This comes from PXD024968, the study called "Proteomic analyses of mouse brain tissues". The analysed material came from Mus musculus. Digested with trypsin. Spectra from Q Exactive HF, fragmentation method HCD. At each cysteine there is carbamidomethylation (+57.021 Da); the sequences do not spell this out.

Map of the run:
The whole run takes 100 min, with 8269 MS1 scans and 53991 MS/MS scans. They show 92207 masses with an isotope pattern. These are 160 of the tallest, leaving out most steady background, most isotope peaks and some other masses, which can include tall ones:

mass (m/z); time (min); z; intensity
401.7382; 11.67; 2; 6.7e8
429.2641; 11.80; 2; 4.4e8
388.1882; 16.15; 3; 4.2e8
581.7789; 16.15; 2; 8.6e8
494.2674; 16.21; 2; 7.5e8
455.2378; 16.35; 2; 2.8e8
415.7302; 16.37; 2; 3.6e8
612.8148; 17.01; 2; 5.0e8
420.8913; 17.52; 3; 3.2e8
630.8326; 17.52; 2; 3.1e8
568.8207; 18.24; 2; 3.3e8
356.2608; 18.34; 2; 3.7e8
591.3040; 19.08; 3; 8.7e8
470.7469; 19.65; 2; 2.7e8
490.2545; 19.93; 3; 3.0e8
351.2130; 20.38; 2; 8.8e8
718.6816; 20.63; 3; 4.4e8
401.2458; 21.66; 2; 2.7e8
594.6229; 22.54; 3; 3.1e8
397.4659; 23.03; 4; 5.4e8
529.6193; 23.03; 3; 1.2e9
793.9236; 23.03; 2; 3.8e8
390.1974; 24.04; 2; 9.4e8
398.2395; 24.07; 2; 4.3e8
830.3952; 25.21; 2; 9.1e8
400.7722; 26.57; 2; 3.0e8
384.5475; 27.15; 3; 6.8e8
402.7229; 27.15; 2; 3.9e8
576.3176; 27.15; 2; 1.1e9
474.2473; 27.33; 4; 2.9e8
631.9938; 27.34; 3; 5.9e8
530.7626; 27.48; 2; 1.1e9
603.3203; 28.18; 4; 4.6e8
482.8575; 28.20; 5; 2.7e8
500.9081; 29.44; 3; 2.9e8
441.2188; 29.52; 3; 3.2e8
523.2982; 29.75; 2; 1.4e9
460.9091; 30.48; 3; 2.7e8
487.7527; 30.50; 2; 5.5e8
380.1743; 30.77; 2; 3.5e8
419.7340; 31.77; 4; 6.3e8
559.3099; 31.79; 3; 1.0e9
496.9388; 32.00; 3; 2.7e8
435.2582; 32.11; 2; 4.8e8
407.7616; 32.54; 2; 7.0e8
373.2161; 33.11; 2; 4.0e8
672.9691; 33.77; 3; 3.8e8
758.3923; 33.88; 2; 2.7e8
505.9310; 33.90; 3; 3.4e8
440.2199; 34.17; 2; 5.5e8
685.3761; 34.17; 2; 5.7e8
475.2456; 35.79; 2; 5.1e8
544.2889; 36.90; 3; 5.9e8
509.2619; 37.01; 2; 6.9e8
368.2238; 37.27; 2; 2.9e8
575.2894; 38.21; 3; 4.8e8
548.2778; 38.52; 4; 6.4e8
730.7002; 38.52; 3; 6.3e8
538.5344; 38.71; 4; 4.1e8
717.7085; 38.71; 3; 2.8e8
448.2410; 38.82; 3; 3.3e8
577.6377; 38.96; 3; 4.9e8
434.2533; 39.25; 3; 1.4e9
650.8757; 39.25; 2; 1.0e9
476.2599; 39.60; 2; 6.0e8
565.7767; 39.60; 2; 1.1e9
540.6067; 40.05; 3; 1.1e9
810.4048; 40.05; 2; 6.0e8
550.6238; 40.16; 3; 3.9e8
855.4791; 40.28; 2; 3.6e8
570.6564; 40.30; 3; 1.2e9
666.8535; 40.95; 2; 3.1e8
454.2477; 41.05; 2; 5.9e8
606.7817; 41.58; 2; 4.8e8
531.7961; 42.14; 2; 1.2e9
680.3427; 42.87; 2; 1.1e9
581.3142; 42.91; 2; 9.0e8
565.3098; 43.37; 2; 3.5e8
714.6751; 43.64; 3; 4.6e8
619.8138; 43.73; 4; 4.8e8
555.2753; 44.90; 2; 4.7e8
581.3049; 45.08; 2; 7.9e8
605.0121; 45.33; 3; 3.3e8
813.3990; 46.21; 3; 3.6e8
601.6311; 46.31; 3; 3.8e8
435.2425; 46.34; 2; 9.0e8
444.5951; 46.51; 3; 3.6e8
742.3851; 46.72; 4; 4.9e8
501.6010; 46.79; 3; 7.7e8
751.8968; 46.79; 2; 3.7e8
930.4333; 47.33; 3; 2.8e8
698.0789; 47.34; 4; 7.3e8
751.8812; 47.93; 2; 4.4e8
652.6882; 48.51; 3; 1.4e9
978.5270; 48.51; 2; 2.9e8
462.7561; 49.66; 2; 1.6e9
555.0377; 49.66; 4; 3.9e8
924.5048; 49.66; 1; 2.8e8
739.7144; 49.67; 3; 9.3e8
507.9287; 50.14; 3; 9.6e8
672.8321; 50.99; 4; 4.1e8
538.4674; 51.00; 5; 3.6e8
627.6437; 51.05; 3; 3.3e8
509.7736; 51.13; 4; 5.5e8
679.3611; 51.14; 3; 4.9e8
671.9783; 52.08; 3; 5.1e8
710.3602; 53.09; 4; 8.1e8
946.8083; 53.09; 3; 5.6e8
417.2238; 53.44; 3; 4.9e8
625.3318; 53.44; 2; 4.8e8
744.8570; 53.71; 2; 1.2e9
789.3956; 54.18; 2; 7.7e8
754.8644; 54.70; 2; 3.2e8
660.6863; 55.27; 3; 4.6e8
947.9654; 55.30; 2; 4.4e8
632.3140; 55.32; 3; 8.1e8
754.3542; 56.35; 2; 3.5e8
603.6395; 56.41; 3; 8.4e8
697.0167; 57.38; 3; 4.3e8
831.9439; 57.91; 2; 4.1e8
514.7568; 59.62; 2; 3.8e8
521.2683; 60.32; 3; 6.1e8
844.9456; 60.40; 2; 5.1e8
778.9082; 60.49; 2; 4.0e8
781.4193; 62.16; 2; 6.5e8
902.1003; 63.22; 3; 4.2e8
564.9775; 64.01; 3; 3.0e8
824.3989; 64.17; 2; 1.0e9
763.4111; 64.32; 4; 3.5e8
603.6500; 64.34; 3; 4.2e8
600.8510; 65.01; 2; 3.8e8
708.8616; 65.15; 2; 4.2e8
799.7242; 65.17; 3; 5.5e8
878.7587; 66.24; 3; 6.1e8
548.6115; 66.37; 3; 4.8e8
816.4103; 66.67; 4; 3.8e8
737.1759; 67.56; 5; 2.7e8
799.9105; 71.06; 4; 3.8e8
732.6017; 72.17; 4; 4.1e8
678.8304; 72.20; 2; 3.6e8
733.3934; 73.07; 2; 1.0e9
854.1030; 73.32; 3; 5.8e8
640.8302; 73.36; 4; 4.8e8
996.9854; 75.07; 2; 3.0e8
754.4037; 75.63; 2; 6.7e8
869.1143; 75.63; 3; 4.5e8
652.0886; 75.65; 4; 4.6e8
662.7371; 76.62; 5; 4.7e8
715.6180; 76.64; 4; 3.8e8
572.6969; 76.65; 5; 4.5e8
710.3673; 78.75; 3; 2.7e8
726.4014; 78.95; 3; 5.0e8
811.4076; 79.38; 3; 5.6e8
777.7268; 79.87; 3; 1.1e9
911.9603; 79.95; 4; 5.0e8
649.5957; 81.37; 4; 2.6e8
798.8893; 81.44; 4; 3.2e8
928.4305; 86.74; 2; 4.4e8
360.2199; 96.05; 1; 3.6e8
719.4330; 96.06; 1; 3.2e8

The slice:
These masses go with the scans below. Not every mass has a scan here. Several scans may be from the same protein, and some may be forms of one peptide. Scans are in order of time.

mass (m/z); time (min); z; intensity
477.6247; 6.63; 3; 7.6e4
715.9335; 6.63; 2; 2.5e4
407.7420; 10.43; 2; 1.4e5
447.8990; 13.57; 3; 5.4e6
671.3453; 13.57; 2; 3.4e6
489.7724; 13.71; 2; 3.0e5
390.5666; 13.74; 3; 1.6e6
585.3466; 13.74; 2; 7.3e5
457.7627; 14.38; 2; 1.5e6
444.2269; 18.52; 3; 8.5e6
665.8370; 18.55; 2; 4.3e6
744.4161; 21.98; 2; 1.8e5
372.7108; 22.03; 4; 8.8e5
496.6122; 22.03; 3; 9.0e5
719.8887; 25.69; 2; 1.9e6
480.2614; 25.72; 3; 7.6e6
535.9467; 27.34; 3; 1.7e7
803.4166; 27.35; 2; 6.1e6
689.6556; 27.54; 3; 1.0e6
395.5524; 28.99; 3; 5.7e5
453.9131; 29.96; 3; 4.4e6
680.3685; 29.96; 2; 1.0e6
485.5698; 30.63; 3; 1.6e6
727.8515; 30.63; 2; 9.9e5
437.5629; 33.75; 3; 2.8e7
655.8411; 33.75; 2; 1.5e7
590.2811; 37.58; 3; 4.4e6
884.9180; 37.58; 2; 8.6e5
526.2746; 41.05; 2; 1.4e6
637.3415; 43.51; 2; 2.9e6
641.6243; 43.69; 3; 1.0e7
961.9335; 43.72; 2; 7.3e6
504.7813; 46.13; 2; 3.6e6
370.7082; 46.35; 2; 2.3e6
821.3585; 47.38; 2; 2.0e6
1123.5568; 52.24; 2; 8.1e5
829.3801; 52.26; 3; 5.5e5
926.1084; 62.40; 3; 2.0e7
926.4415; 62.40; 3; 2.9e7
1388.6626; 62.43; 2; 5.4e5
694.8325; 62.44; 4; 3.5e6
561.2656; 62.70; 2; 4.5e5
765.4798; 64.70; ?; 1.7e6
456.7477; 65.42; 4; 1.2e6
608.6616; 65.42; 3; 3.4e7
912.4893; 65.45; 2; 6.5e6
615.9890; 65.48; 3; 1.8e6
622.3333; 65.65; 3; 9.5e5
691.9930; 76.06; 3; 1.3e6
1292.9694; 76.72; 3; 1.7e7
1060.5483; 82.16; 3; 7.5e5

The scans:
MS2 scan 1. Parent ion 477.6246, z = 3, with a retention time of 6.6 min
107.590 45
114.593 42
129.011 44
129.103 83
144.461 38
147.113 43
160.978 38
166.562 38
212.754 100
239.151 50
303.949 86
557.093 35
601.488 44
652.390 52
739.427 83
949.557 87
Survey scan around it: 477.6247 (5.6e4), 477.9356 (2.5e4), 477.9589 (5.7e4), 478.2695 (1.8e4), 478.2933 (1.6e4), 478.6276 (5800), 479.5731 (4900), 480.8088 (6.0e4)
Marked peaks:
129.103  y1-H2O+
147.113  y1+
739.427  y6+
949.557  y8+
Leading candidate: KPQKPIPRPQNK
P(correct): 0.90
Next best: nothing close

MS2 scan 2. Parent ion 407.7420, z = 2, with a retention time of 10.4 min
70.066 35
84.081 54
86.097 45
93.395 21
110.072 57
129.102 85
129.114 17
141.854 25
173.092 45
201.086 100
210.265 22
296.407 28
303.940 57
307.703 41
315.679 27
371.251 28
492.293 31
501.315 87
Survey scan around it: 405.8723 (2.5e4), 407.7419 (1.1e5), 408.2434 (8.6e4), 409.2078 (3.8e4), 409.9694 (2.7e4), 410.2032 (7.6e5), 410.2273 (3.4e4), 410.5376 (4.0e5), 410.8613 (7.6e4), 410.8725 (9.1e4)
Marked peaks:
70.066  imm(P)
84.081  imm(K-NH3)
86.097  imm(L/I)
129.114  imm(R)
173.092  a2+
201.086  b2+
307.703  y5++
501.315  y4+
Leading candidate: AELPTKR
P(correct): 0.85
Next best: another sequence or form (0.15)

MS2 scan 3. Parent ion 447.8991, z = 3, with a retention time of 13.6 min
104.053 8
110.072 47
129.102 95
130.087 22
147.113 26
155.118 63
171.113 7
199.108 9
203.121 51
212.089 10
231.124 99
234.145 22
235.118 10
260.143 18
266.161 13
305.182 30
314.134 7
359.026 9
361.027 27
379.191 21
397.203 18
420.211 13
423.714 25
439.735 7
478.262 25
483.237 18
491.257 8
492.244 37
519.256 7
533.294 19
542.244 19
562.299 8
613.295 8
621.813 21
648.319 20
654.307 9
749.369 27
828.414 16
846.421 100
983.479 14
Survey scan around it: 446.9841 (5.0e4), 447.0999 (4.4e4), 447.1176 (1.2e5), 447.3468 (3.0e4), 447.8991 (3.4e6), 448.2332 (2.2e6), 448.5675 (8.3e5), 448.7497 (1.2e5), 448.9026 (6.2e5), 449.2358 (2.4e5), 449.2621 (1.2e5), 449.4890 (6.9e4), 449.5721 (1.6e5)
Marked peaks:
104.053  imm(M)
110.072  imm(H)
129.102  y1-H2O+
130.087  y1-NH3+
147.113  y1+
171.113  internal PT-CO
199.108  internal PT
203.121  a2+
234.145  y2+
235.118  internal HP
260.143  internal MK
266.161  internal KH
305.182  y3+
314.134  internal PTD
397.203  internal MKH
420.211  y4+
423.714  y8++
478.262  b4-H2O+
483.237  y9-H2O++
492.244  y9++
519.256  b9++
533.294  y5+
542.244  internal PTDLD
613.295  y11-NH3++
621.813  y11++
648.319  y6+
749.369  y7+
828.414  y8-H2O+
846.421  y8+
983.479  y9+
Leading candidate: VMKHPTDLDASK
P(correct): 0.99
Next best: nothing close

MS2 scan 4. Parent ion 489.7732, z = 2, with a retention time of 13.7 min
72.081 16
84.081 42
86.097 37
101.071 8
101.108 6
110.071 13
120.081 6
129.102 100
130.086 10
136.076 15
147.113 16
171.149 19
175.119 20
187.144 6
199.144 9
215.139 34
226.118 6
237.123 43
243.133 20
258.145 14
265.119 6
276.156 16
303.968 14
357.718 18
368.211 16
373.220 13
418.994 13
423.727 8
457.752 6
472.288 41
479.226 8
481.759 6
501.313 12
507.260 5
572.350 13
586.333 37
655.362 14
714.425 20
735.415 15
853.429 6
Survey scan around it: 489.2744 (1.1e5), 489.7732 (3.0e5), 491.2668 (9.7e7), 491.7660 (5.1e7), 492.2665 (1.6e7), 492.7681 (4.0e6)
Marked peaks:
84.081  imm(K-NH3)
86.097  imm(L/I)
101.108  imm(K)
136.076  imm(Y)
175.119  y1+
237.123  a2+
265.119  b2+
357.718  y6++
472.288  y4+
507.260  b4+
586.333  y5+
714.425  y6+
Leading candidate: TYKNPSLR
P(correct): 0.99
Next best: nothing close

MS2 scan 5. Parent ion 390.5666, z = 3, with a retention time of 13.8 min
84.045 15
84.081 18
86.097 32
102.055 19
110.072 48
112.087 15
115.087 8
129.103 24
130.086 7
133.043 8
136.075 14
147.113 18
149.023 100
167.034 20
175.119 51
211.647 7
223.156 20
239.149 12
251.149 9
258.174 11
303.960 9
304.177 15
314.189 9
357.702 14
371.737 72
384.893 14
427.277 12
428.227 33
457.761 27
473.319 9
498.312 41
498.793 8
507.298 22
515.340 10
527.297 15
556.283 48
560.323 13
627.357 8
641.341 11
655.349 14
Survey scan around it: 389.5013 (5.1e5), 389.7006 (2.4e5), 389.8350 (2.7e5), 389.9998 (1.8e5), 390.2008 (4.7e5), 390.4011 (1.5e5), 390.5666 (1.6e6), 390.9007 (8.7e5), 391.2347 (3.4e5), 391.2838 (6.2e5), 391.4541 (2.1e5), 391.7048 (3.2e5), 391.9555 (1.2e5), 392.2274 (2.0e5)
Marked peaks:
86.097  imm(L/I)
112.087  imm(R-NH3)
175.119  y1+
239.149  b2-NH3+
258.174  y4++
371.737  y7++
384.893  precursor-NH3+++
427.277  y3-NH3+
428.227  b4+
457.761  y9++
498.312  y4-NH3+
515.340  y4+
527.297  y10-NH3++
556.283  b6+
627.357  a7+
655.349  b7+
Leading candidate: VRGDAGVALRR
P(correct): 0.99
Next best: nothing close

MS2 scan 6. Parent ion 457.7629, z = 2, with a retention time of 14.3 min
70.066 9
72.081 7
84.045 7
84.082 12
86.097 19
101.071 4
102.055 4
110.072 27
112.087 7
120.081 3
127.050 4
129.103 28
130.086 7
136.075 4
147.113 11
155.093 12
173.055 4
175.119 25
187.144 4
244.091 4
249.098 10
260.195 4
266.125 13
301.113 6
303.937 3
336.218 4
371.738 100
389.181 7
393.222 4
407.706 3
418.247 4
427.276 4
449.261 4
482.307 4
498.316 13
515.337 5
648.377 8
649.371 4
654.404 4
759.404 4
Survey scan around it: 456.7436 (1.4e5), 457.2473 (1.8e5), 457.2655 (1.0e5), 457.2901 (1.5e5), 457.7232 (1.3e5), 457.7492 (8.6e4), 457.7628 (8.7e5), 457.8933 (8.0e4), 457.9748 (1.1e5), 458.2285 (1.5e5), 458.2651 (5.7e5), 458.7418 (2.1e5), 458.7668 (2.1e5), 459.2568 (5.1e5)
Against scan 5, the neutral mass is about 255.17 Da lighter. Shared peaks include that scan's y1+, y4+ and y7++. Shifted by that mass: that scan's b4+ to 173.055 (b2+ here), b6+ to 301.113 (b4+ here).
Marked peaks:
72.081  imm(V)
86.097  imm(L/I)
112.087  imm(R-NH3)
173.055  b2+
175.119  y1+
244.091  b3+
301.113  b4+
336.218  y6++
371.738  y7++
427.276  y3-NH3+
498.316  y4-NH3+
515.337  y4+
654.404  y6-NH3+
Leading candidate: GDAGVALRR
P(correct): 0.98
Next best: nothing close

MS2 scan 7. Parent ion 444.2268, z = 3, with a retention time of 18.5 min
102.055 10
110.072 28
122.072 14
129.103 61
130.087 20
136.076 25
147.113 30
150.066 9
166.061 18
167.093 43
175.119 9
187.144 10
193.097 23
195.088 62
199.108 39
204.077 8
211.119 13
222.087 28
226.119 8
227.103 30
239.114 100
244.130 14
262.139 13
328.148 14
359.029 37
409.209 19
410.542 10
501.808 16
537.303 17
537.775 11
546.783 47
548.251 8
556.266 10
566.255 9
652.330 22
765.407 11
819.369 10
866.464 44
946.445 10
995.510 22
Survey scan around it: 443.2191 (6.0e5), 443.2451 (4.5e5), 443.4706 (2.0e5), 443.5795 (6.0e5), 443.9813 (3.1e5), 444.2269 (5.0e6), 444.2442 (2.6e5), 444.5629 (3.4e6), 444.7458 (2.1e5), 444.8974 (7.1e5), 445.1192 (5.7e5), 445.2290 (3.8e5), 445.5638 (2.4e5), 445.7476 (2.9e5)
Marked peaks:
102.055  imm(E)
110.072  imm(H)
129.103  y1-H2O+
130.087  y1-NH3+
147.113  y1+
199.108  internal PE-CO
211.119  a2+
227.103  internal PE
239.114  b2+
244.130  y2-H2O+
262.139  y2+
328.148  internal PET
409.209  y3+
410.542  y10+++
537.303  y4+
537.775  y9-H2O++
546.783  y9++
548.251  b5-H2O+
556.266  internal PETLD
566.255  b5+
652.330  y5+
765.407  y6+
866.464  y7+
995.510  y8+
Leading candidate: THPETLDKFDK
P(correct): 0.99
Next best: nothing close

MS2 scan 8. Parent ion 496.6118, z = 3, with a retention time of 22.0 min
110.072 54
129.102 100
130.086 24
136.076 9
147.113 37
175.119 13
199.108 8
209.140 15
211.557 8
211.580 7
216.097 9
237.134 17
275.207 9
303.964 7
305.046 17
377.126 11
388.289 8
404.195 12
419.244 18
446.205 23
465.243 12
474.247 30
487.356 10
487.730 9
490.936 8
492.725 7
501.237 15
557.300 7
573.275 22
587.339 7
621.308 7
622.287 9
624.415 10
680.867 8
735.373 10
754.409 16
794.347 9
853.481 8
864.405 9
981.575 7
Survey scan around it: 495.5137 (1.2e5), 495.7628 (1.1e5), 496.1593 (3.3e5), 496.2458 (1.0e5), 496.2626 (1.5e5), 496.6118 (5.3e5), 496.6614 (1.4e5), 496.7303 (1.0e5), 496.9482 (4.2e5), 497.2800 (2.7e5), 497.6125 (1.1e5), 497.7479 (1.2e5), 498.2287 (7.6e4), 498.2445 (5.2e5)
Marked peaks:
110.072  imm(H)
129.102  y1-H2O+
130.086  y1-NH3+
136.076  imm(Y)
147.113  y1+
275.207  y2+
388.289  y3+
487.356  y4+
490.936  precursor-NH3+++
492.725  b8-NH3++
501.237  b8++
622.287  b5+
624.415  y5+
735.373  b6+
864.405  b7+
981.575  y8+
Leading candidate: KTNYDIEHVIKK
P(correct): 0.99
Next best: nothing close

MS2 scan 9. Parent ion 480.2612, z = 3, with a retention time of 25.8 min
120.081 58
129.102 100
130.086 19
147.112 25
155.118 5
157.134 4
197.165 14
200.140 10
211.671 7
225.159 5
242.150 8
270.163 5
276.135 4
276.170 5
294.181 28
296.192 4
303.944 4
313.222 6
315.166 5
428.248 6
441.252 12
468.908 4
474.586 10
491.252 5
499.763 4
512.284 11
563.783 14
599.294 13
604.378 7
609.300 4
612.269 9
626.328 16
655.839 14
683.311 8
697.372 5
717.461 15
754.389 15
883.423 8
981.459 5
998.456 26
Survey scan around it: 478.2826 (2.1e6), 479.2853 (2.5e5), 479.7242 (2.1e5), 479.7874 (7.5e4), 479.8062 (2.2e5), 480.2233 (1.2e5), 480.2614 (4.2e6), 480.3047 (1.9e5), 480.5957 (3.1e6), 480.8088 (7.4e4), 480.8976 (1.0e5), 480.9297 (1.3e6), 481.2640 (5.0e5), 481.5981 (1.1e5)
Marked peaks:
120.081  imm(F)
129.102  y1-H2O+
130.086  y1-NH3+
147.112  y1+
200.140  internal AK
225.159  b2-NH3+
270.163  b5-NH3++
276.170  y2-H2O+
294.181  y2+
296.192  b3-NH3+
313.222  b3+
315.166  internal AKD
428.248  internal IAKD
441.252  y3+
474.586  precursor-NH3+++
491.252  b10-NH3++
499.763  b10++
512.284  y4+
563.783  y10++
599.294  y11++
609.300  y5-NH3+
626.328  y5+
655.839  y12++
697.372  y6+
754.389  y7+
883.423  y8+
998.456  y9+
Leading candidate: KIAKDEGANAFFK
P(correct): 0.99
Next best: nothing close

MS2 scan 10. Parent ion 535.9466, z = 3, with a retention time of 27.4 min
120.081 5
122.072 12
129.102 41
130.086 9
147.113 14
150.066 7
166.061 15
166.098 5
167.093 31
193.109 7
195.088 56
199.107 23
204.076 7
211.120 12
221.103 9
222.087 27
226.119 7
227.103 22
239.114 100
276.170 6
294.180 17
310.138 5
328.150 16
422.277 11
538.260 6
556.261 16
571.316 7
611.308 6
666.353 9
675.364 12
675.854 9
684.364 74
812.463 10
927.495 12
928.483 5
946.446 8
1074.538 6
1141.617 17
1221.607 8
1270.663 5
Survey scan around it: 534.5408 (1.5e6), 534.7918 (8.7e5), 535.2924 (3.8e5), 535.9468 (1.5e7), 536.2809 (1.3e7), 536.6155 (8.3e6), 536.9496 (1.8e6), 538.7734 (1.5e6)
Relative to scan 7, the neutral mass is about 275.16 Da heavier. The peaks in common include scan 7's b2+ and y1+. Shifted by that mass: that scan's y3+ to 684.364 (y5+ here), y4+ to 812.463 (y6+ here), y5+ to 927.495 (y7+ here), y7+ to 1141.617 (y9+ here), y8+ to 1270.663 (y10+ here).
Marked peaks:
120.081  imm(F)
129.102  y1-H2O+
130.086  y1-NH3+
147.113  y1+
199.107  internal PE-CO
211.120  a2+
221.103  b2-H2O+
227.103  internal PE
239.114  b2+
276.170  y2-H2O+
294.180  y2+
310.138  internal PET-H2O
328.150  internal PET
422.277  y3+
556.261  internal PETLD
571.316  y9++
666.353  y5-H2O+
675.364  y11-H2O++
675.854  y11-NH3++
684.364  y5+
812.463  y6+
927.495  y7+
1141.617  y9+
1270.663  y10+
Leading candidate: THPETLDKFDKFK
P(correct): 0.99
Next best: nothing close

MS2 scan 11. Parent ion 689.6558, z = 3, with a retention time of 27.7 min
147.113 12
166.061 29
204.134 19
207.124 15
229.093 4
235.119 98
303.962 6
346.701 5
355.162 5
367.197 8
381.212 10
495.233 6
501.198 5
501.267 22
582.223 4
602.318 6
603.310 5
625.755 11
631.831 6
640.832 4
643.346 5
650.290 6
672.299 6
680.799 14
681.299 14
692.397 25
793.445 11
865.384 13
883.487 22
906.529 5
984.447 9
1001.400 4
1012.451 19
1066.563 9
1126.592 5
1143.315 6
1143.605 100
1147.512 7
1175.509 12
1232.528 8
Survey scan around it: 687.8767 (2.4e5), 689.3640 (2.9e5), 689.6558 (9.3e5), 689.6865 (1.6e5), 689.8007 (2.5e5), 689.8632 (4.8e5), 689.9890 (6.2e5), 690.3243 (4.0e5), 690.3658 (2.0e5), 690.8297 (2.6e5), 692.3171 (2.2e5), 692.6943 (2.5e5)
Marked peaks:
147.113  y1+
346.701  y6++
381.212  y3+
501.198  b8++
692.397  y6+
793.445  y7+
906.529  y8+
1001.400  b8+
1066.563  y9+
Leading candidate: KHNNCM[Oxidation]AECLTPTIYAK
P(correct): 0.90
Next best: nothing close
Likely interfering peptide: SSFRGDTNFYGK (2+, m/z 689.82): y2+ 204.134, y3+ 367.197, b6+ 650.290, b8+ 865.384, b9+ 1012.451, b10+ 1175.509, b11+ 1232.528

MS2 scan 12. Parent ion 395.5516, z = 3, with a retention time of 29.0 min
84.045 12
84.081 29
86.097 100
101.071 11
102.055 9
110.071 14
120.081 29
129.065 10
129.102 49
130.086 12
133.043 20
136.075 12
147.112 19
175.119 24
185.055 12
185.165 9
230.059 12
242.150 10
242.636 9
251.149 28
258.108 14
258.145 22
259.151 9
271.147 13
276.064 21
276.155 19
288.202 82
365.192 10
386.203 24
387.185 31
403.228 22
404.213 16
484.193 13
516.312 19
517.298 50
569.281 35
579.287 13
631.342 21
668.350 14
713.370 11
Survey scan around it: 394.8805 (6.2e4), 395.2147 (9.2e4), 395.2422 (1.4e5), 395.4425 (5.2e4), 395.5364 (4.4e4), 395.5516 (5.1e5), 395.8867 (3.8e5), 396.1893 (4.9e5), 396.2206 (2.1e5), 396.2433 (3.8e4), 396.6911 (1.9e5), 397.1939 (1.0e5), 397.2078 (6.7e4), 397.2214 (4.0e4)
Marked peaks:
84.045  imm(E-H2O)
84.081  imm(K-NH3)
86.097  imm(L/I)
101.071  imm(Q)
102.055  imm(E)
110.071  imm(H)
120.081  imm(F)
129.102  y1-H2O+
130.086  y1-NH3+
147.112  y1+
242.150  internal IQ
251.149  b2+
258.108  internal QE
258.145  y2-H2O+
259.151  y4++
276.155  y2+
365.192  b3+
386.203  y3-H2O+
387.185  y3-NH3+
404.213  y3+
517.298  y4+
569.281  b5+
668.350  b6+
Leading candidate: IHNFGVIQEK
P(correct): 0.99
Next best: nothing close

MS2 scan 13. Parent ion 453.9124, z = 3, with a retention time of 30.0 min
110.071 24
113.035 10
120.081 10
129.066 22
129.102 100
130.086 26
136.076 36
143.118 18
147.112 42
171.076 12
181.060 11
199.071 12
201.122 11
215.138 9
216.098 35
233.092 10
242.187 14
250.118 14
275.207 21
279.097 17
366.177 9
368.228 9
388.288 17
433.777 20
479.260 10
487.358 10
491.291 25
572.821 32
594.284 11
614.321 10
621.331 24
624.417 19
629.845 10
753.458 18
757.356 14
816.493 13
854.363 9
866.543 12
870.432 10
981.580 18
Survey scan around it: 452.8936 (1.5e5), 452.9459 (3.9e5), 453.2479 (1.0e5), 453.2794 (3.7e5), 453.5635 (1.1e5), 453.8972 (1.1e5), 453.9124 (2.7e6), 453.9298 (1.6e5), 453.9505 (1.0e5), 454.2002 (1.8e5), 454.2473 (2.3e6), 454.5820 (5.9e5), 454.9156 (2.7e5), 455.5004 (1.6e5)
Compared with scan 8, the neutral mass is about 128.10 Da lighter. The peaks in common include scan 8's y1+, y2+, y3+, y4+, y5+ and y8+.
Marked peaks:
110.071  imm(H)
129.102  y1-H2O+
130.086  y1-NH3+
136.076  imm(Y)
147.112  y1+
199.071  b2-NH3+
216.098  b2+
242.187  internal IK
275.207  y2+
279.097  internal YD
366.177  internal EHV
368.228  y6-H2O++
388.288  y3+
433.777  y7++
479.260  internal IEHV
487.358  y4+
491.291  y8++
572.821  y9++
621.331  y10-NH3++
624.417  y5+
629.845  y10++
753.458  y6+
866.543  y7+
981.580  y8+
Leading candidate: TNYDIEHVIKK
P(correct): 0.99
Next best: nothing close

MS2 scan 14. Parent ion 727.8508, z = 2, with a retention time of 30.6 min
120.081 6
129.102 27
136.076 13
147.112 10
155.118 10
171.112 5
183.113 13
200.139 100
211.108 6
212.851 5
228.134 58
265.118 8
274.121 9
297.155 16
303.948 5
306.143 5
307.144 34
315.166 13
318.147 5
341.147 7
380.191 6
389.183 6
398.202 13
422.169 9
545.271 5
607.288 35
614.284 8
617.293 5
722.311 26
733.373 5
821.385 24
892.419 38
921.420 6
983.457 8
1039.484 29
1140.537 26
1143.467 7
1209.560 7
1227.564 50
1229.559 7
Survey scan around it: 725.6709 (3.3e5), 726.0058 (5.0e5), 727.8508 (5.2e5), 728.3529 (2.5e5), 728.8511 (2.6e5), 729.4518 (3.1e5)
Marked peaks:
120.081  imm(F)
129.102  y1-H2O+
147.112  y1+
171.112  internal AV
200.139  a2+
211.108  b2-NH3+
228.134  b2+
297.155  b3-H2O+
307.144  y2+
315.166  b3+
398.202  b4-H2O+
422.169  y3+
545.271  b5-H2O+
607.288  y5+
614.284  y11++
617.293  b6-NH3+
722.311  y6+
821.385  y7+
892.419  y8+
1039.484  y9+
1140.537  y10+
1209.560  y11-H2O+
1227.564  y11+
Leading candidate: NLSTFAVDGKDCK
P(correct): 0.99
Next best: nothing close

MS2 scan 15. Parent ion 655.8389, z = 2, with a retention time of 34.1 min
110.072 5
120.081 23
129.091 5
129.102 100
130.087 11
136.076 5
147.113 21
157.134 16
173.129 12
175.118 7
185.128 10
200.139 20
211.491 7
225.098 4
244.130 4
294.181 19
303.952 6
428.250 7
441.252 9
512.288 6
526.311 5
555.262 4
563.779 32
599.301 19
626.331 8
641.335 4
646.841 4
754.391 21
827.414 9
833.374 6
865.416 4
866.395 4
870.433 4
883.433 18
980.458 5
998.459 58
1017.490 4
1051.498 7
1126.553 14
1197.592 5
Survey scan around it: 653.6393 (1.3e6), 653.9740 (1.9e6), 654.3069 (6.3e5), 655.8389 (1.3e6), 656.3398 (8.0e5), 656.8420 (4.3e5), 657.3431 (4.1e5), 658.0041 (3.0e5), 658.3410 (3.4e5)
Against scan 9, this peptide measures about 128.10 Da lighter. Shared peaks include that scan's y3+, y4+, y5+, y7+, y8+, y9+, y10++ and y11++. Moved by the same mass: that scan's b3+ to 185.128 (b2+ here).
Marked peaks:
120.081  imm(F)
129.102  y1-H2O+
130.087  y1-NH3+
147.113  y1+
157.134  a2+
185.128  b2+
200.139  internal AK
244.130  internal KD
294.181  y2+
428.250  b4+
441.252  y3+
512.288  y4+
555.262  y10-NH3++
563.779  y10++
599.301  y11++
626.331  y5+
646.841  precursor-H2O++
754.391  y7+
865.416  y8-H2O+
866.395  y8-NH3+
870.433  b9+
883.433  y8+
980.458  y9-H2O+
998.459  y9+
1017.490  b10+
1126.553  y10+
1197.592  y11+
Leading candidate: IAKDEGANAFFK
P(correct): 0.99
Next best: nothing close

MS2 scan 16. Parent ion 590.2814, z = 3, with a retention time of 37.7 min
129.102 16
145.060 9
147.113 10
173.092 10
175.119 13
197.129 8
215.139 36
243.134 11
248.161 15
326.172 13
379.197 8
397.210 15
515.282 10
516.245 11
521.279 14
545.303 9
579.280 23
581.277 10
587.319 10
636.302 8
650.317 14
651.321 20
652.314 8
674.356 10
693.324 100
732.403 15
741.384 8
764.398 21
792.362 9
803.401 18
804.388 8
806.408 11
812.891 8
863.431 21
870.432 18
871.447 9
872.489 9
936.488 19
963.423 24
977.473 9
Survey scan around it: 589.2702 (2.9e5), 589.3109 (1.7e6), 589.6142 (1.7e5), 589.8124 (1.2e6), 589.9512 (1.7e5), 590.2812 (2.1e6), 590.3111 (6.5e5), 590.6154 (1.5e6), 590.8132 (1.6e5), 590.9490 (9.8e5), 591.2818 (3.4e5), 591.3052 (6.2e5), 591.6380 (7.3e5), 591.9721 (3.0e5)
Marked peaks:
129.102  y1-H2O+
145.060  b2+
147.113  y1+
197.129  internal LT-H2O
215.139  internal LT
248.161  y2+
521.279  y4+
636.302  y5+
693.324  y6+
792.362  b7+
806.408  y7+
812.891  y14++
863.431  y8+
963.423  b9+
977.473  y9+
Leading candidate: GSSQREFNGLGDCLTK
P(correct): 0.99
Next best: nothing close

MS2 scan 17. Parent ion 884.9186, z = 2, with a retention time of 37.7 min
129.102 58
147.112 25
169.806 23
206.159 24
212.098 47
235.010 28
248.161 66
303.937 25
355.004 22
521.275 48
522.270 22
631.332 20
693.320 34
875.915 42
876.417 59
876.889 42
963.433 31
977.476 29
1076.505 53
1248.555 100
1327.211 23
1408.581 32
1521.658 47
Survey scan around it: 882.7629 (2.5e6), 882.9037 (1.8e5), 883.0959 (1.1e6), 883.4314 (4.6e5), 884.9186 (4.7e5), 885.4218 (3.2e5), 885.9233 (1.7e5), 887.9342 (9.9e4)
The same neutral mass as scan 16, in a different charge state and at about the same time. The peaks in common include that scan's b9+, y1+, y2+, y4+, y6+ and y9+.
Marked peaks:
129.102  y1-H2O+
147.112  y1+
248.161  y2+
521.275  y4+
693.320  y6+
875.915  precursor-H2O++
876.417  precursor-NH3++
963.433  b9+
977.476  y9+
1076.505  b10+
1248.555  b12+
1408.581  b13+
1521.658  b14+
Leading candidate: GSSQREFNGLGDCLTK
P(correct): 0.90
Next best: nothing close

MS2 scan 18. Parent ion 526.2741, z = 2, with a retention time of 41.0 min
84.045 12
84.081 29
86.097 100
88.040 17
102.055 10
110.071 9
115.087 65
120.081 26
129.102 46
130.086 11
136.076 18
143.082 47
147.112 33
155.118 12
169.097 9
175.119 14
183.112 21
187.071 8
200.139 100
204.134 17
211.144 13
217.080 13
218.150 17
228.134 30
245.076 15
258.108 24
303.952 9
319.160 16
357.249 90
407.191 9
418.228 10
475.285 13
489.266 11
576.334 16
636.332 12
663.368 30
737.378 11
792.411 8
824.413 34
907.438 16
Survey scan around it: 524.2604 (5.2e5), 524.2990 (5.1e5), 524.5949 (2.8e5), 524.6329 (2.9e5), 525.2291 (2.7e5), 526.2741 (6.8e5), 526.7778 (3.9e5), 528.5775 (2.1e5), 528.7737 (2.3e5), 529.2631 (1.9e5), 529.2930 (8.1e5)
Compared with scan 14, the neutral mass is about 403.15 Da lighter. The peaks in common include scan 14's b2+ and y1+. Moved by the same mass: that scan's y5+ to 204.134 (y2+ here), y6+ to 319.160 (y3+ here), y7+ to 418.228 (y4+ here), y8+ to 489.266 (y5+ here), y9+ to 636.332 (y6+ here).
Marked peaks:
84.081  imm(K-NH3)
86.097  imm(L/I)
88.040  imm(D)
120.081  imm(F)
129.102  y1-H2O+
130.086  y1-NH3+
147.112  y1+
200.139  a2+
204.134  y2+
228.134  b2+
319.160  y3+
407.191  internal STFA
418.228  y4+
489.266  y5+
636.332  y6+
737.378  y7+
824.413  y8+
Leading candidate: NLSTFAVDGK
P(correct): 0.99
Next best: nothing close

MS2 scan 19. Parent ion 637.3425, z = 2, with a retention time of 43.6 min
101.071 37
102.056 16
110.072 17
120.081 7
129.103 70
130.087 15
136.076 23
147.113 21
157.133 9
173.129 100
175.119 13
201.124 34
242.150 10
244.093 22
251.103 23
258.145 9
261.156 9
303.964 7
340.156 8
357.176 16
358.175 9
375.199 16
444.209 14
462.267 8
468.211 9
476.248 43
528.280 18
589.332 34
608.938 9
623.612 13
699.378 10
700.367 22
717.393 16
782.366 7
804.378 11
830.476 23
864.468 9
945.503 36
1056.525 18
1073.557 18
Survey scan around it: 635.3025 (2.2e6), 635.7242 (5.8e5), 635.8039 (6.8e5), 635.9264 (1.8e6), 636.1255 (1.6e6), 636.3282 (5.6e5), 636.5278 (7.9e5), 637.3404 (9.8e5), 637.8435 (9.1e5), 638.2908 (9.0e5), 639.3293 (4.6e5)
Marked peaks:
101.071  imm(Q)
129.103  y1-H2O+
130.087  y1-NH3+
147.113  y1+
173.129  a2+
201.124  b2+
242.150  internal LQ
244.093  internal QD
261.156  y2+
357.176  internal LQD
358.175  y3-NH3+
375.199  y3+
444.209  b4+
476.248  y4+
528.280  y9-H2O++
589.332  y5+
699.378  y6-H2O+
700.367  y6-NH3+
717.393  y6+
830.476  y7+
945.503  y8+
1056.525  y9-NH3+
1073.557  y9+
Leading candidate: SLQDLQLTNNK
P(correct): 0.99
Next best: nothing close

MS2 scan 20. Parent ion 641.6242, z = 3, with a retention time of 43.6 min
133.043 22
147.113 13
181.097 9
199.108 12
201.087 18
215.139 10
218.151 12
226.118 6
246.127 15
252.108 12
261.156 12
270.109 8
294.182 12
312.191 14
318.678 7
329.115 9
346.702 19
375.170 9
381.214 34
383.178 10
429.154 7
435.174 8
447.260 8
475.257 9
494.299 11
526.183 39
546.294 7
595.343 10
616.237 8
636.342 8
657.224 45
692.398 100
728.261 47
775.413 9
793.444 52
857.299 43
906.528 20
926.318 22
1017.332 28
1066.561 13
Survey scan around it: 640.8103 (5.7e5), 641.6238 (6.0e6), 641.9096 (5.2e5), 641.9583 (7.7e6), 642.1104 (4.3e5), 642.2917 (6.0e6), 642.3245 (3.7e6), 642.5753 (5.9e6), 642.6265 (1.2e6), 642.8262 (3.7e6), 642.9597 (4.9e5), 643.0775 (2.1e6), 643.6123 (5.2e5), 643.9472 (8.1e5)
Against scan 11, this peptide measures about 144.09 Da lighter. The peaks in common include that scan's y1+, y3+, y6+, y6++, y7+, y8+ and y9+. Shifted by that mass, divided by the ion's charge: that scan's b8+ to 857.299 (b7+ here), b8++ to 429.154 (b7++ here).
Marked peaks:
133.043  imm(C(cam))
147.113  y1+
181.097  internal TP-H2O
199.108  internal TP
201.087  internal AE
215.139  internal LT
218.151  y2+
252.108  b2+
294.182  internal LTP-H2O
312.191  internal LTP
329.115  b5++
346.702  y6++
375.170  internal CLT
381.214  y3+
429.154  b7++
475.257  internal PTIY
494.299  y4+
526.183  b4+
546.294  internal PTIYA
595.343  y5+
616.237  b10++
657.224  b5+
692.398  y6+
728.261  b6+
793.444  y7+
857.299  b7+
906.528  y8+
1017.332  b8+
1066.561  y9+
Leading candidate: HNNCMAECLTPTIYAK
P(correct): 0.99
Next best: nothing close

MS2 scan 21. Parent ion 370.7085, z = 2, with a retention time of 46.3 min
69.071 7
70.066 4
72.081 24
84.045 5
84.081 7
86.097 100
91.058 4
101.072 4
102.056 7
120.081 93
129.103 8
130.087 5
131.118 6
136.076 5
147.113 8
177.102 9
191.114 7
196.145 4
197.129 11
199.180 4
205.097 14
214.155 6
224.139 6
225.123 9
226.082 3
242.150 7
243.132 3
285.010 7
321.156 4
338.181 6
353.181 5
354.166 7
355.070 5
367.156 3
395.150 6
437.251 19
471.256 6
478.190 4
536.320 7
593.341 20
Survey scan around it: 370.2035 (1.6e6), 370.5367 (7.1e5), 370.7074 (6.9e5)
Marked peaks:
84.081  imm(K-NH3)
120.081  imm(F)
129.103  y1-H2O+
130.087  y1-NH3+
147.113  y1+
177.102  a2+
205.097  b2+
536.320  y5+
593.341  y6+
Leading candidate: FGFGGKK
P(correct): 0.35
Next best: another sequence or form (0.65)

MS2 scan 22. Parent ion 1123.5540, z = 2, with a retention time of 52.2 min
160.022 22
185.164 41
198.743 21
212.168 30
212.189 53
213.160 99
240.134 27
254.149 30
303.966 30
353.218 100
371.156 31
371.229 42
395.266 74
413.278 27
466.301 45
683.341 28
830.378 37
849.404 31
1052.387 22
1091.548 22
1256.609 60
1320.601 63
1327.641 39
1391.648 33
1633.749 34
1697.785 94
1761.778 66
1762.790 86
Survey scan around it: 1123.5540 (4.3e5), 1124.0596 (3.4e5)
Marked peaks: -
Leading candidate: unknown

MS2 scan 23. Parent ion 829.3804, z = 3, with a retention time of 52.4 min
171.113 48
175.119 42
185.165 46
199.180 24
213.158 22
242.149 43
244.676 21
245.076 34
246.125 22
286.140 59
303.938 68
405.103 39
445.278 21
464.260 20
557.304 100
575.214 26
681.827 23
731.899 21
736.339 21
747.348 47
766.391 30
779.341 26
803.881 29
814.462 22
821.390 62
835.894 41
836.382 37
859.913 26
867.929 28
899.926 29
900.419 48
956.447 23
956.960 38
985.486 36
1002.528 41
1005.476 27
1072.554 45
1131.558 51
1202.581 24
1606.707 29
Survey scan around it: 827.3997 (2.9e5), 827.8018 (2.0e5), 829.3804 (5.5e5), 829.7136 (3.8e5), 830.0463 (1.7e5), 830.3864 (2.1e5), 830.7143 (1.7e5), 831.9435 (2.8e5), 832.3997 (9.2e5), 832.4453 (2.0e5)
Marked peaks:
171.113  b2+
175.119  y1+
286.140  b3+
557.304  y5+
575.214  b5+
747.348  y14-CH4SO++
779.341  y14++
835.894  y15++
899.926  y16++
956.447  y17++
Leading candidate: VADECIQIM[Oxidation]GGMGFM[Oxidation]KEPGVER
P(correct): 0.35
Next best: VADECIQIM[Oxidation]GGM[Oxidation]GFMKEPGVER (0.25); VADECIQIMGGM[Oxidation]GFM[Oxidation]KEPGVER (0.25)

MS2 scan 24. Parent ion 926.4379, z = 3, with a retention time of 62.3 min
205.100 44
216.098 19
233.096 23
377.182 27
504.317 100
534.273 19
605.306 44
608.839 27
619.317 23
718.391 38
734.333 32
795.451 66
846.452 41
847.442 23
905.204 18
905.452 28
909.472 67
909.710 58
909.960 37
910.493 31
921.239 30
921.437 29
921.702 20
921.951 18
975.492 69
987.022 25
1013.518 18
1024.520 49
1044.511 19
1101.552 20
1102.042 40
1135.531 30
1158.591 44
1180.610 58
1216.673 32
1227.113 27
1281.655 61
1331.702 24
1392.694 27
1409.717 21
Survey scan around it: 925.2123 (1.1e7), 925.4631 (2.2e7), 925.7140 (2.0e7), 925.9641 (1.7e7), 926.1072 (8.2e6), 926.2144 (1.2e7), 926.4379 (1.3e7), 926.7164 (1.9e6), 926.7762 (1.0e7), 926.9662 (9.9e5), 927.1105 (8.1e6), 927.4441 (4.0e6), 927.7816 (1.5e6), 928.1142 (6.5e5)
Marked peaks:
205.100  a2+
233.096  b2+
504.317  y4+
795.451  y7+
1024.520  y9+
1180.610  y11+
1281.655  y12+
1392.694  y13-NH3+
1409.717  y13+
Leading candidate: MTPSGYTLDQCIQTGVDNPGHPFIK isolated at M+1
P(correct): 0.70
Next best: MTPSGYTLDQ[Deamidated]CIQTGVDNPGHPFIK (0.15); another sequence or form (0.15)

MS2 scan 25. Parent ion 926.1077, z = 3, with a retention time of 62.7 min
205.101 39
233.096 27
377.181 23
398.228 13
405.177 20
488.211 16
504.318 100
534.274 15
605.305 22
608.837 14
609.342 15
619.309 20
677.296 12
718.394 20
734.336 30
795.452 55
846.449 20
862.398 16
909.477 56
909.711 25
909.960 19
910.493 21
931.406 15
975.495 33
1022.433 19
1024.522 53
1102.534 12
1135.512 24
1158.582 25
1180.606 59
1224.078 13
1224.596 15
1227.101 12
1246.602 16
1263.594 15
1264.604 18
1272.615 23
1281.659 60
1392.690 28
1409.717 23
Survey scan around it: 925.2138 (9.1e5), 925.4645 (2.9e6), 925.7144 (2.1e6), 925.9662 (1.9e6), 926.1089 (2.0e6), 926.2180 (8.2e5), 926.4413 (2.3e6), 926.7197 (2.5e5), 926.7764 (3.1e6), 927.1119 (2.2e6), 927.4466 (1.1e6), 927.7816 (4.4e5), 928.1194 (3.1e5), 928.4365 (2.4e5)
Marked peaks:
205.101  a2+
233.096  b2+
398.228  y7++
405.177  internal PSGY
504.318  y4+
619.309  internal PSGYTL
795.452  y7+
1024.522  y9+
1180.606  y11+
1224.078  y22++
1272.615  y23++
1281.659  y12+
1392.690  y13-NH3+
1409.717  y13+
Leading candidate: MTPSGYTLDQCIQTGVDNPGHPFIK
P(correct): 0.90
Next best: nothing close

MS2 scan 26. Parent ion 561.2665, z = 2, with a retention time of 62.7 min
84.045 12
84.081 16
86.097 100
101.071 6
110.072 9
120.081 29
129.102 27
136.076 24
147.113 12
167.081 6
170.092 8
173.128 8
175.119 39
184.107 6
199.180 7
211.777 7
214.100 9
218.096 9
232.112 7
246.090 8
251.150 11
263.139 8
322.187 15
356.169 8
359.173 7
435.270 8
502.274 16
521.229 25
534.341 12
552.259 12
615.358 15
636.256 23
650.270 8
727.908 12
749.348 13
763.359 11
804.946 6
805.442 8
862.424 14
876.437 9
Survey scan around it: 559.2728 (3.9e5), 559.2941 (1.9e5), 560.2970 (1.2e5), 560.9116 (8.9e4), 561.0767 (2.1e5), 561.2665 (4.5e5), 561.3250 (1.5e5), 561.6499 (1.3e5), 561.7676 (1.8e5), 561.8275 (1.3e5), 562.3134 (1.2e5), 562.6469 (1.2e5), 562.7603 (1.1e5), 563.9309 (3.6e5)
Marked peaks:
84.045  imm(E-H2O)
86.097  imm(L/I)
175.119  y1+
218.096  a2+
246.090  b2+
359.173  b3+
521.229  y3+
552.259  precursor-H2O++
650.270  y4+
763.359  y5+
876.437  y6+
Leading candidate: NMLLEWCR
P(correct): 0.98
Next best: nothing close

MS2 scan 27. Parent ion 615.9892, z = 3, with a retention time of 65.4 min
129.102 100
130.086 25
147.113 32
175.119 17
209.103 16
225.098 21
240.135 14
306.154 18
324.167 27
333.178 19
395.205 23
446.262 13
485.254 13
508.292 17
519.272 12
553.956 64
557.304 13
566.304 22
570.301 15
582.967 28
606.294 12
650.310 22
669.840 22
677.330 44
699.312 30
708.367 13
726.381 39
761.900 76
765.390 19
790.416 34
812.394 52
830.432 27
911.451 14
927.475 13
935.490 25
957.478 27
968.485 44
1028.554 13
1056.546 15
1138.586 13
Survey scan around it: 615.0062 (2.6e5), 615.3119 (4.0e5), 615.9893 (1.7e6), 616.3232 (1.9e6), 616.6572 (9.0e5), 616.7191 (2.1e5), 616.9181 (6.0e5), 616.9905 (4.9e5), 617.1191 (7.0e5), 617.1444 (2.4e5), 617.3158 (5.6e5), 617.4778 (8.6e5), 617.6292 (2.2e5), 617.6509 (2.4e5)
Marked peaks: -
Leading candidate: no confident match

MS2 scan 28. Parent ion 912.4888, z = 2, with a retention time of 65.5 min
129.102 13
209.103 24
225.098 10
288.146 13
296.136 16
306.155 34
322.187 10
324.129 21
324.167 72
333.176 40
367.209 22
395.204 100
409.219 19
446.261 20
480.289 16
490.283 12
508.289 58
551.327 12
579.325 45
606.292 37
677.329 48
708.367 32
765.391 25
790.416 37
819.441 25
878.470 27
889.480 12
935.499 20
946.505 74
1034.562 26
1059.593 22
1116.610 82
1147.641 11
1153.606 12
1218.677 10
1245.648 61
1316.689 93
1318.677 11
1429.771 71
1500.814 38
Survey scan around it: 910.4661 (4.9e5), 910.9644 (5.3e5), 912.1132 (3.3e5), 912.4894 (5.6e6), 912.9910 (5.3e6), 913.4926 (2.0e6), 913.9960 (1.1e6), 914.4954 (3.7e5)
Marked peaks:
129.102  y1-H2O+
209.103  internal HA
225.098  internal SH
296.136  internal SHA
306.155  b3-H2O+
322.187  internal HAL
324.167  b3+
333.176  y3+
367.209  a4+
395.204  b4+
409.219  internal SHAL
446.261  y4+
480.289  a5+
490.283  b5-H2O+
508.289  b5+
551.327  a6+
579.325  b6+
606.292  y5+
677.329  y6+
708.367  b7+
765.391  b8+
790.416  y7+
819.441  y16++
878.470  b9+
889.480  y8+
935.499  b10+
946.505  y9+
1034.562  b11+
1059.593  y10+
1116.610  y11+
1147.641  b12+
1218.677  b13+
1245.648  y12+
1316.689  y13+
1429.771  y14+
1500.814  y15+
Leading candidate: VSHALAEGLGVIACIGEK
P(correct): 0.99
Next best: nothing close

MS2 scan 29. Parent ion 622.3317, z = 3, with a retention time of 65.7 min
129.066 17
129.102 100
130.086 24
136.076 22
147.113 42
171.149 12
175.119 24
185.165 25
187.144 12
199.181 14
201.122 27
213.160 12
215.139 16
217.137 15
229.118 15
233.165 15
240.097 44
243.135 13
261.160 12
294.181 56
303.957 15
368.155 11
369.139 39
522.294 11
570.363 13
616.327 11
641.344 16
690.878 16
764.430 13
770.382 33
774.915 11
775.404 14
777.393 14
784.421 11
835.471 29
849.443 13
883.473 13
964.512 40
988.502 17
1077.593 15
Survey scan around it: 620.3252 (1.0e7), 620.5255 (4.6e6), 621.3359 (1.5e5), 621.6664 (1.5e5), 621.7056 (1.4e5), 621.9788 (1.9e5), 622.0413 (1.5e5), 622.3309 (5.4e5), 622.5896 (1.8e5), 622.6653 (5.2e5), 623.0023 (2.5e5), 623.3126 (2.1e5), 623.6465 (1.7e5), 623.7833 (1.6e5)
Marked peaks:
129.102  y1-H2O+
130.086  y1-NH3+
147.113  y1+
201.122  internal EV-CO
215.139  internal LE-CO
229.118  internal EV
233.165  internal FL-CO
240.097  b2-NH3+
243.135  internal LE
261.160  internal FL
294.181  y2+
368.155  b3-H2O+
369.139  b3-NH3+
522.294  y4+
616.327  precursor-H2O+++
641.344  y11++
690.878  y12++
764.430  y6+
770.382  b7-H2O+
777.393  b14-H2O++
835.471  y7+
883.473  b8-H2O+
964.512  y8+
1077.593  y9+
Leading candidate: QQEVVGFLEANKIDFK
P(correct): 0.99
Next best: nothing close

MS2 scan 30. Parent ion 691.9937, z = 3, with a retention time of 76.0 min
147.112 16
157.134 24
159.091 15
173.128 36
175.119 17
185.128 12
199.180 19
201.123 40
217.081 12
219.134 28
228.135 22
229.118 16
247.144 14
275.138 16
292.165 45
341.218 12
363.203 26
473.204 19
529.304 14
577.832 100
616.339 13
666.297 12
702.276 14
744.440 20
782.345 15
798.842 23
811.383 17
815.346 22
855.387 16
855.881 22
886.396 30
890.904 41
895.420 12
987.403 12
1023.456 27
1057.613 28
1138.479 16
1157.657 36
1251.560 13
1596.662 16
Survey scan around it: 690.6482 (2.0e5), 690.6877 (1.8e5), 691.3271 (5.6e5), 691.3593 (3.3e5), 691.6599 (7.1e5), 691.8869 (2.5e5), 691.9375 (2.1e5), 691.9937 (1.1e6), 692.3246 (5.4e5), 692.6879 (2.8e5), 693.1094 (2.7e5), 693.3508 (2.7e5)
Marked peaks: -
Leading candidate: none found

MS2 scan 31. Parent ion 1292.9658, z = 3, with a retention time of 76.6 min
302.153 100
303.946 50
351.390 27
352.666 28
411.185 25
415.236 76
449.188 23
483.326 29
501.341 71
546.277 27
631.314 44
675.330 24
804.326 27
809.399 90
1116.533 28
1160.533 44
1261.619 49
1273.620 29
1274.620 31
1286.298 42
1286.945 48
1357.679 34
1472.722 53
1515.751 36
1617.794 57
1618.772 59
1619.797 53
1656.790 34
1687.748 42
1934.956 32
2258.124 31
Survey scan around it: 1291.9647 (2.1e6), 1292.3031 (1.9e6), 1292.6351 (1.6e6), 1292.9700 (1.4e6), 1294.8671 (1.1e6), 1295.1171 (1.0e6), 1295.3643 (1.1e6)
Marked peaks: -
Leading candidate: none found

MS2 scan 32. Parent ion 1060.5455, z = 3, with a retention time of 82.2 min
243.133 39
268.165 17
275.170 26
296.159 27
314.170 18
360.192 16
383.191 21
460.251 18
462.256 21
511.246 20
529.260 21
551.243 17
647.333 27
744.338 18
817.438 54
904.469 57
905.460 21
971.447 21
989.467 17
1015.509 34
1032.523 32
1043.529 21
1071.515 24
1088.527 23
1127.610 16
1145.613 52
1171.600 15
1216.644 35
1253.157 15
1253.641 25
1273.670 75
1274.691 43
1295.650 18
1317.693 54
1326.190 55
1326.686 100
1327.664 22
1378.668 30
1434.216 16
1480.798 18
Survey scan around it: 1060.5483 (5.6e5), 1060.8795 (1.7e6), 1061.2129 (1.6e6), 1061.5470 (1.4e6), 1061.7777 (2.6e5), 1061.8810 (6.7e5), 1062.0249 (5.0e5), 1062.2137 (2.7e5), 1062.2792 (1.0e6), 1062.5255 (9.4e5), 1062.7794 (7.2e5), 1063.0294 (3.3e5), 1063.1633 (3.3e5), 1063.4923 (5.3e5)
Marked peaks:
243.133  b2+
275.170  y2+
296.159  b3-H2O+
314.170  b3+
383.191  b4-H2O+
460.251  y4+
511.246  b5-H2O+
529.260  b5+
1273.670  y11+
1326.190  y25++
1326.686  y25++ isotope
Leading candidate: ELASQPDVDGFLVGGASLKPEFVDIINAKQ plus a sodium ion in place of a proton (+21.982 Da), site not determined
P(correct): 0.40
Next best: another sequence or form (0.60)

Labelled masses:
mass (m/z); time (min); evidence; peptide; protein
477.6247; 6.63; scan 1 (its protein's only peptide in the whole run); KPQKPIPRPQNK; Scn4a (rests on one peptide)
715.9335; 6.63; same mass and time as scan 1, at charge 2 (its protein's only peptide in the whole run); KPQKPIPRPQNK; Scn4a (rests on one peptide)
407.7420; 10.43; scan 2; AELPTKR; Eml1
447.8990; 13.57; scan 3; VMKHPTDLDASK; Ckmt2
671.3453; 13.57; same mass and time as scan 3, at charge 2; VMKHPTDLDASK; Ckmt2
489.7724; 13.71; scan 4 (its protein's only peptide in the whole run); TYKNPSLR; Cap2 (rests on one peptide)
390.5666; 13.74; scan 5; VRGDAGVALRR; Trim72
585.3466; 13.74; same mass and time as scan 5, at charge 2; VRGDAGVALRR; Trim72
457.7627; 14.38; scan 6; GDAGVALRR; Trim72
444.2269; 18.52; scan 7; THPETLDKFDK; Mb
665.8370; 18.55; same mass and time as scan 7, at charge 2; THPETLDKFDK; Mb
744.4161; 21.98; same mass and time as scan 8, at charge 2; KTNYDIEHVIKK; Anxa6
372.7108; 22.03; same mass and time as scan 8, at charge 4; KTNYDIEHVIKK; Anxa6
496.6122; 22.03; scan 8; KTNYDIEHVIKK; Anxa6
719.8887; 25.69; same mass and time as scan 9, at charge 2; KIAKDEGANAFFK; Slc25a4
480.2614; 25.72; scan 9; KIAKDEGANAFFK; Slc25a4
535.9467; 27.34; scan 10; THPETLDKFDKFK; Mb
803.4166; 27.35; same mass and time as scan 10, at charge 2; THPETLDKFDKFK; Mb
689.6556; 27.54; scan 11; KHNNCM[Oxidation]AECLTPTIYAK; Ckmt2
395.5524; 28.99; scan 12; IHNFGVIQEK; Acadvl
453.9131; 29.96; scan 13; TNYDIEHVIKK; Anxa6
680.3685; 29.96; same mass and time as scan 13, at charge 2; TNYDIEHVIKK; Anxa6
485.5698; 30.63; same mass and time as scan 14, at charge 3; NLSTFAVDGKDCK; Gatd3
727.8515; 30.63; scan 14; NLSTFAVDGKDCK; Gatd3
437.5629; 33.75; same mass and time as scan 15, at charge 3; IAKDEGANAFFK; Slc25a4
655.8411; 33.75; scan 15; IAKDEGANAFFK; Slc25a4
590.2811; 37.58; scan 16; GSSQREFNGLGDCLTK; Slc25a4
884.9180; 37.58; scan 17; GSSQREFNGLGDCLTK; Slc25a4
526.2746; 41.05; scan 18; NLSTFAVDGK; Gatd3
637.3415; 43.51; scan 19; SLQDLQLTNNK; Lum
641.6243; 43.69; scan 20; HNNCMAECLTPTIYAK; Ckmt2
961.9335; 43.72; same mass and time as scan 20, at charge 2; HNNCMAECLTPTIYAK; Ckmt2
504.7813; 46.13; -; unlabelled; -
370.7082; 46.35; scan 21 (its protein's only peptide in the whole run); FGFGGKK (only a guess); Ebna1bp2, if the peptide is right (rests on one peptide)
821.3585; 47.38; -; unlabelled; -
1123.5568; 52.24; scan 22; unlabelled; -
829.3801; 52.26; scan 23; VADECIQIM[Oxidation]GGMGFM[Oxidation]KEPGVER (site uncertain); Acadvl
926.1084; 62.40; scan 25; MTPSGYTLDQCIQTGVDNPGHPFIK; Ckmt2
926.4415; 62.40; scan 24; MTPSGYTLDQCIQTGVDNPGHPFIK isolated at M+1 (uncertain); Ckmt2
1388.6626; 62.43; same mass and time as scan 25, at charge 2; MTPSGYTLDQCIQTGVDNPGHPFIK; Ckmt2
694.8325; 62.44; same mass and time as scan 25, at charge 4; MTPSGYTLDQCIQTGVDNPGHPFIK; Ckmt2
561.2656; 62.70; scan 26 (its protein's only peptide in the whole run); NMLLEWCR; Smtnl1 (rests on one peptide)
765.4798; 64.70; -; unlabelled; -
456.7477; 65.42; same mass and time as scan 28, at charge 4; VSHALAEGLGVIACIGEK; Tpi1
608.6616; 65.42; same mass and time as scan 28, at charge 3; VSHALAEGLGVIACIGEK; Tpi1
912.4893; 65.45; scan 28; VSHALAEGLGVIACIGEK; Tpi1
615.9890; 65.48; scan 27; unlabelled; -
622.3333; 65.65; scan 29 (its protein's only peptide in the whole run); QQEVVGFLEANKIDFK; Sh3bgr (rests on one peptide)
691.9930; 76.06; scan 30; unlabelled; -
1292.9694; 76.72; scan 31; unlabelled; -
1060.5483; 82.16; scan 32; ELASQPDVDGFLVGGASLKPEFVDIINAKQ plus a sodium ion in place of a proton (+21.982 Da), site not determined (only a guess); Tpi1, if the peptide is right

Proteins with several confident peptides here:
- Scans 3, 11, 20, 24 and 25: 4 peptides of Creatine kinase S-type, mitochondrial (Ckmt2, Q6P8J7). These scans cover residues 59-75, 80-104 and 138-149 of its 419 residues.
- Scans 5 and 6: 2 peptides of Tripartite motif-containing protein 72 (Trim72, Q1XH17). These scans cover residues 197-207 of its 477 residues.
- Scans 7 and 10: 2 peptides of Myoglobin (Mb, P04247). These scans cover residues 36-48 of its 154 residues.
- Scans 8 and 13: 2 peptides of Annexin A6 (Anxa6, P14824). These scans cover residues 569-580 of its 673 residues.
- Scans 9, 15, 16 and 17: 3 peptides of ADP/ATP translocase 1 (Slc25a4, P48962). These scans cover residues 148-163 and 260-272 of its 298 residues.
- Scans 12 and 23: 2 peptides of Very long-chain specific acyl-CoA dehydrogenase, mitochondrial (Acadvl, P50544). These scans cover residues 374-383 and 430-451 of its 656 residues.
- Scans 14 and 18: 2 peptides of Glutamine amidotransferase-like class 1 domain-containing protein 3, mitochondrial (Gatd3, Q9D172). These scans cover residues 140-152 of its 266 residues.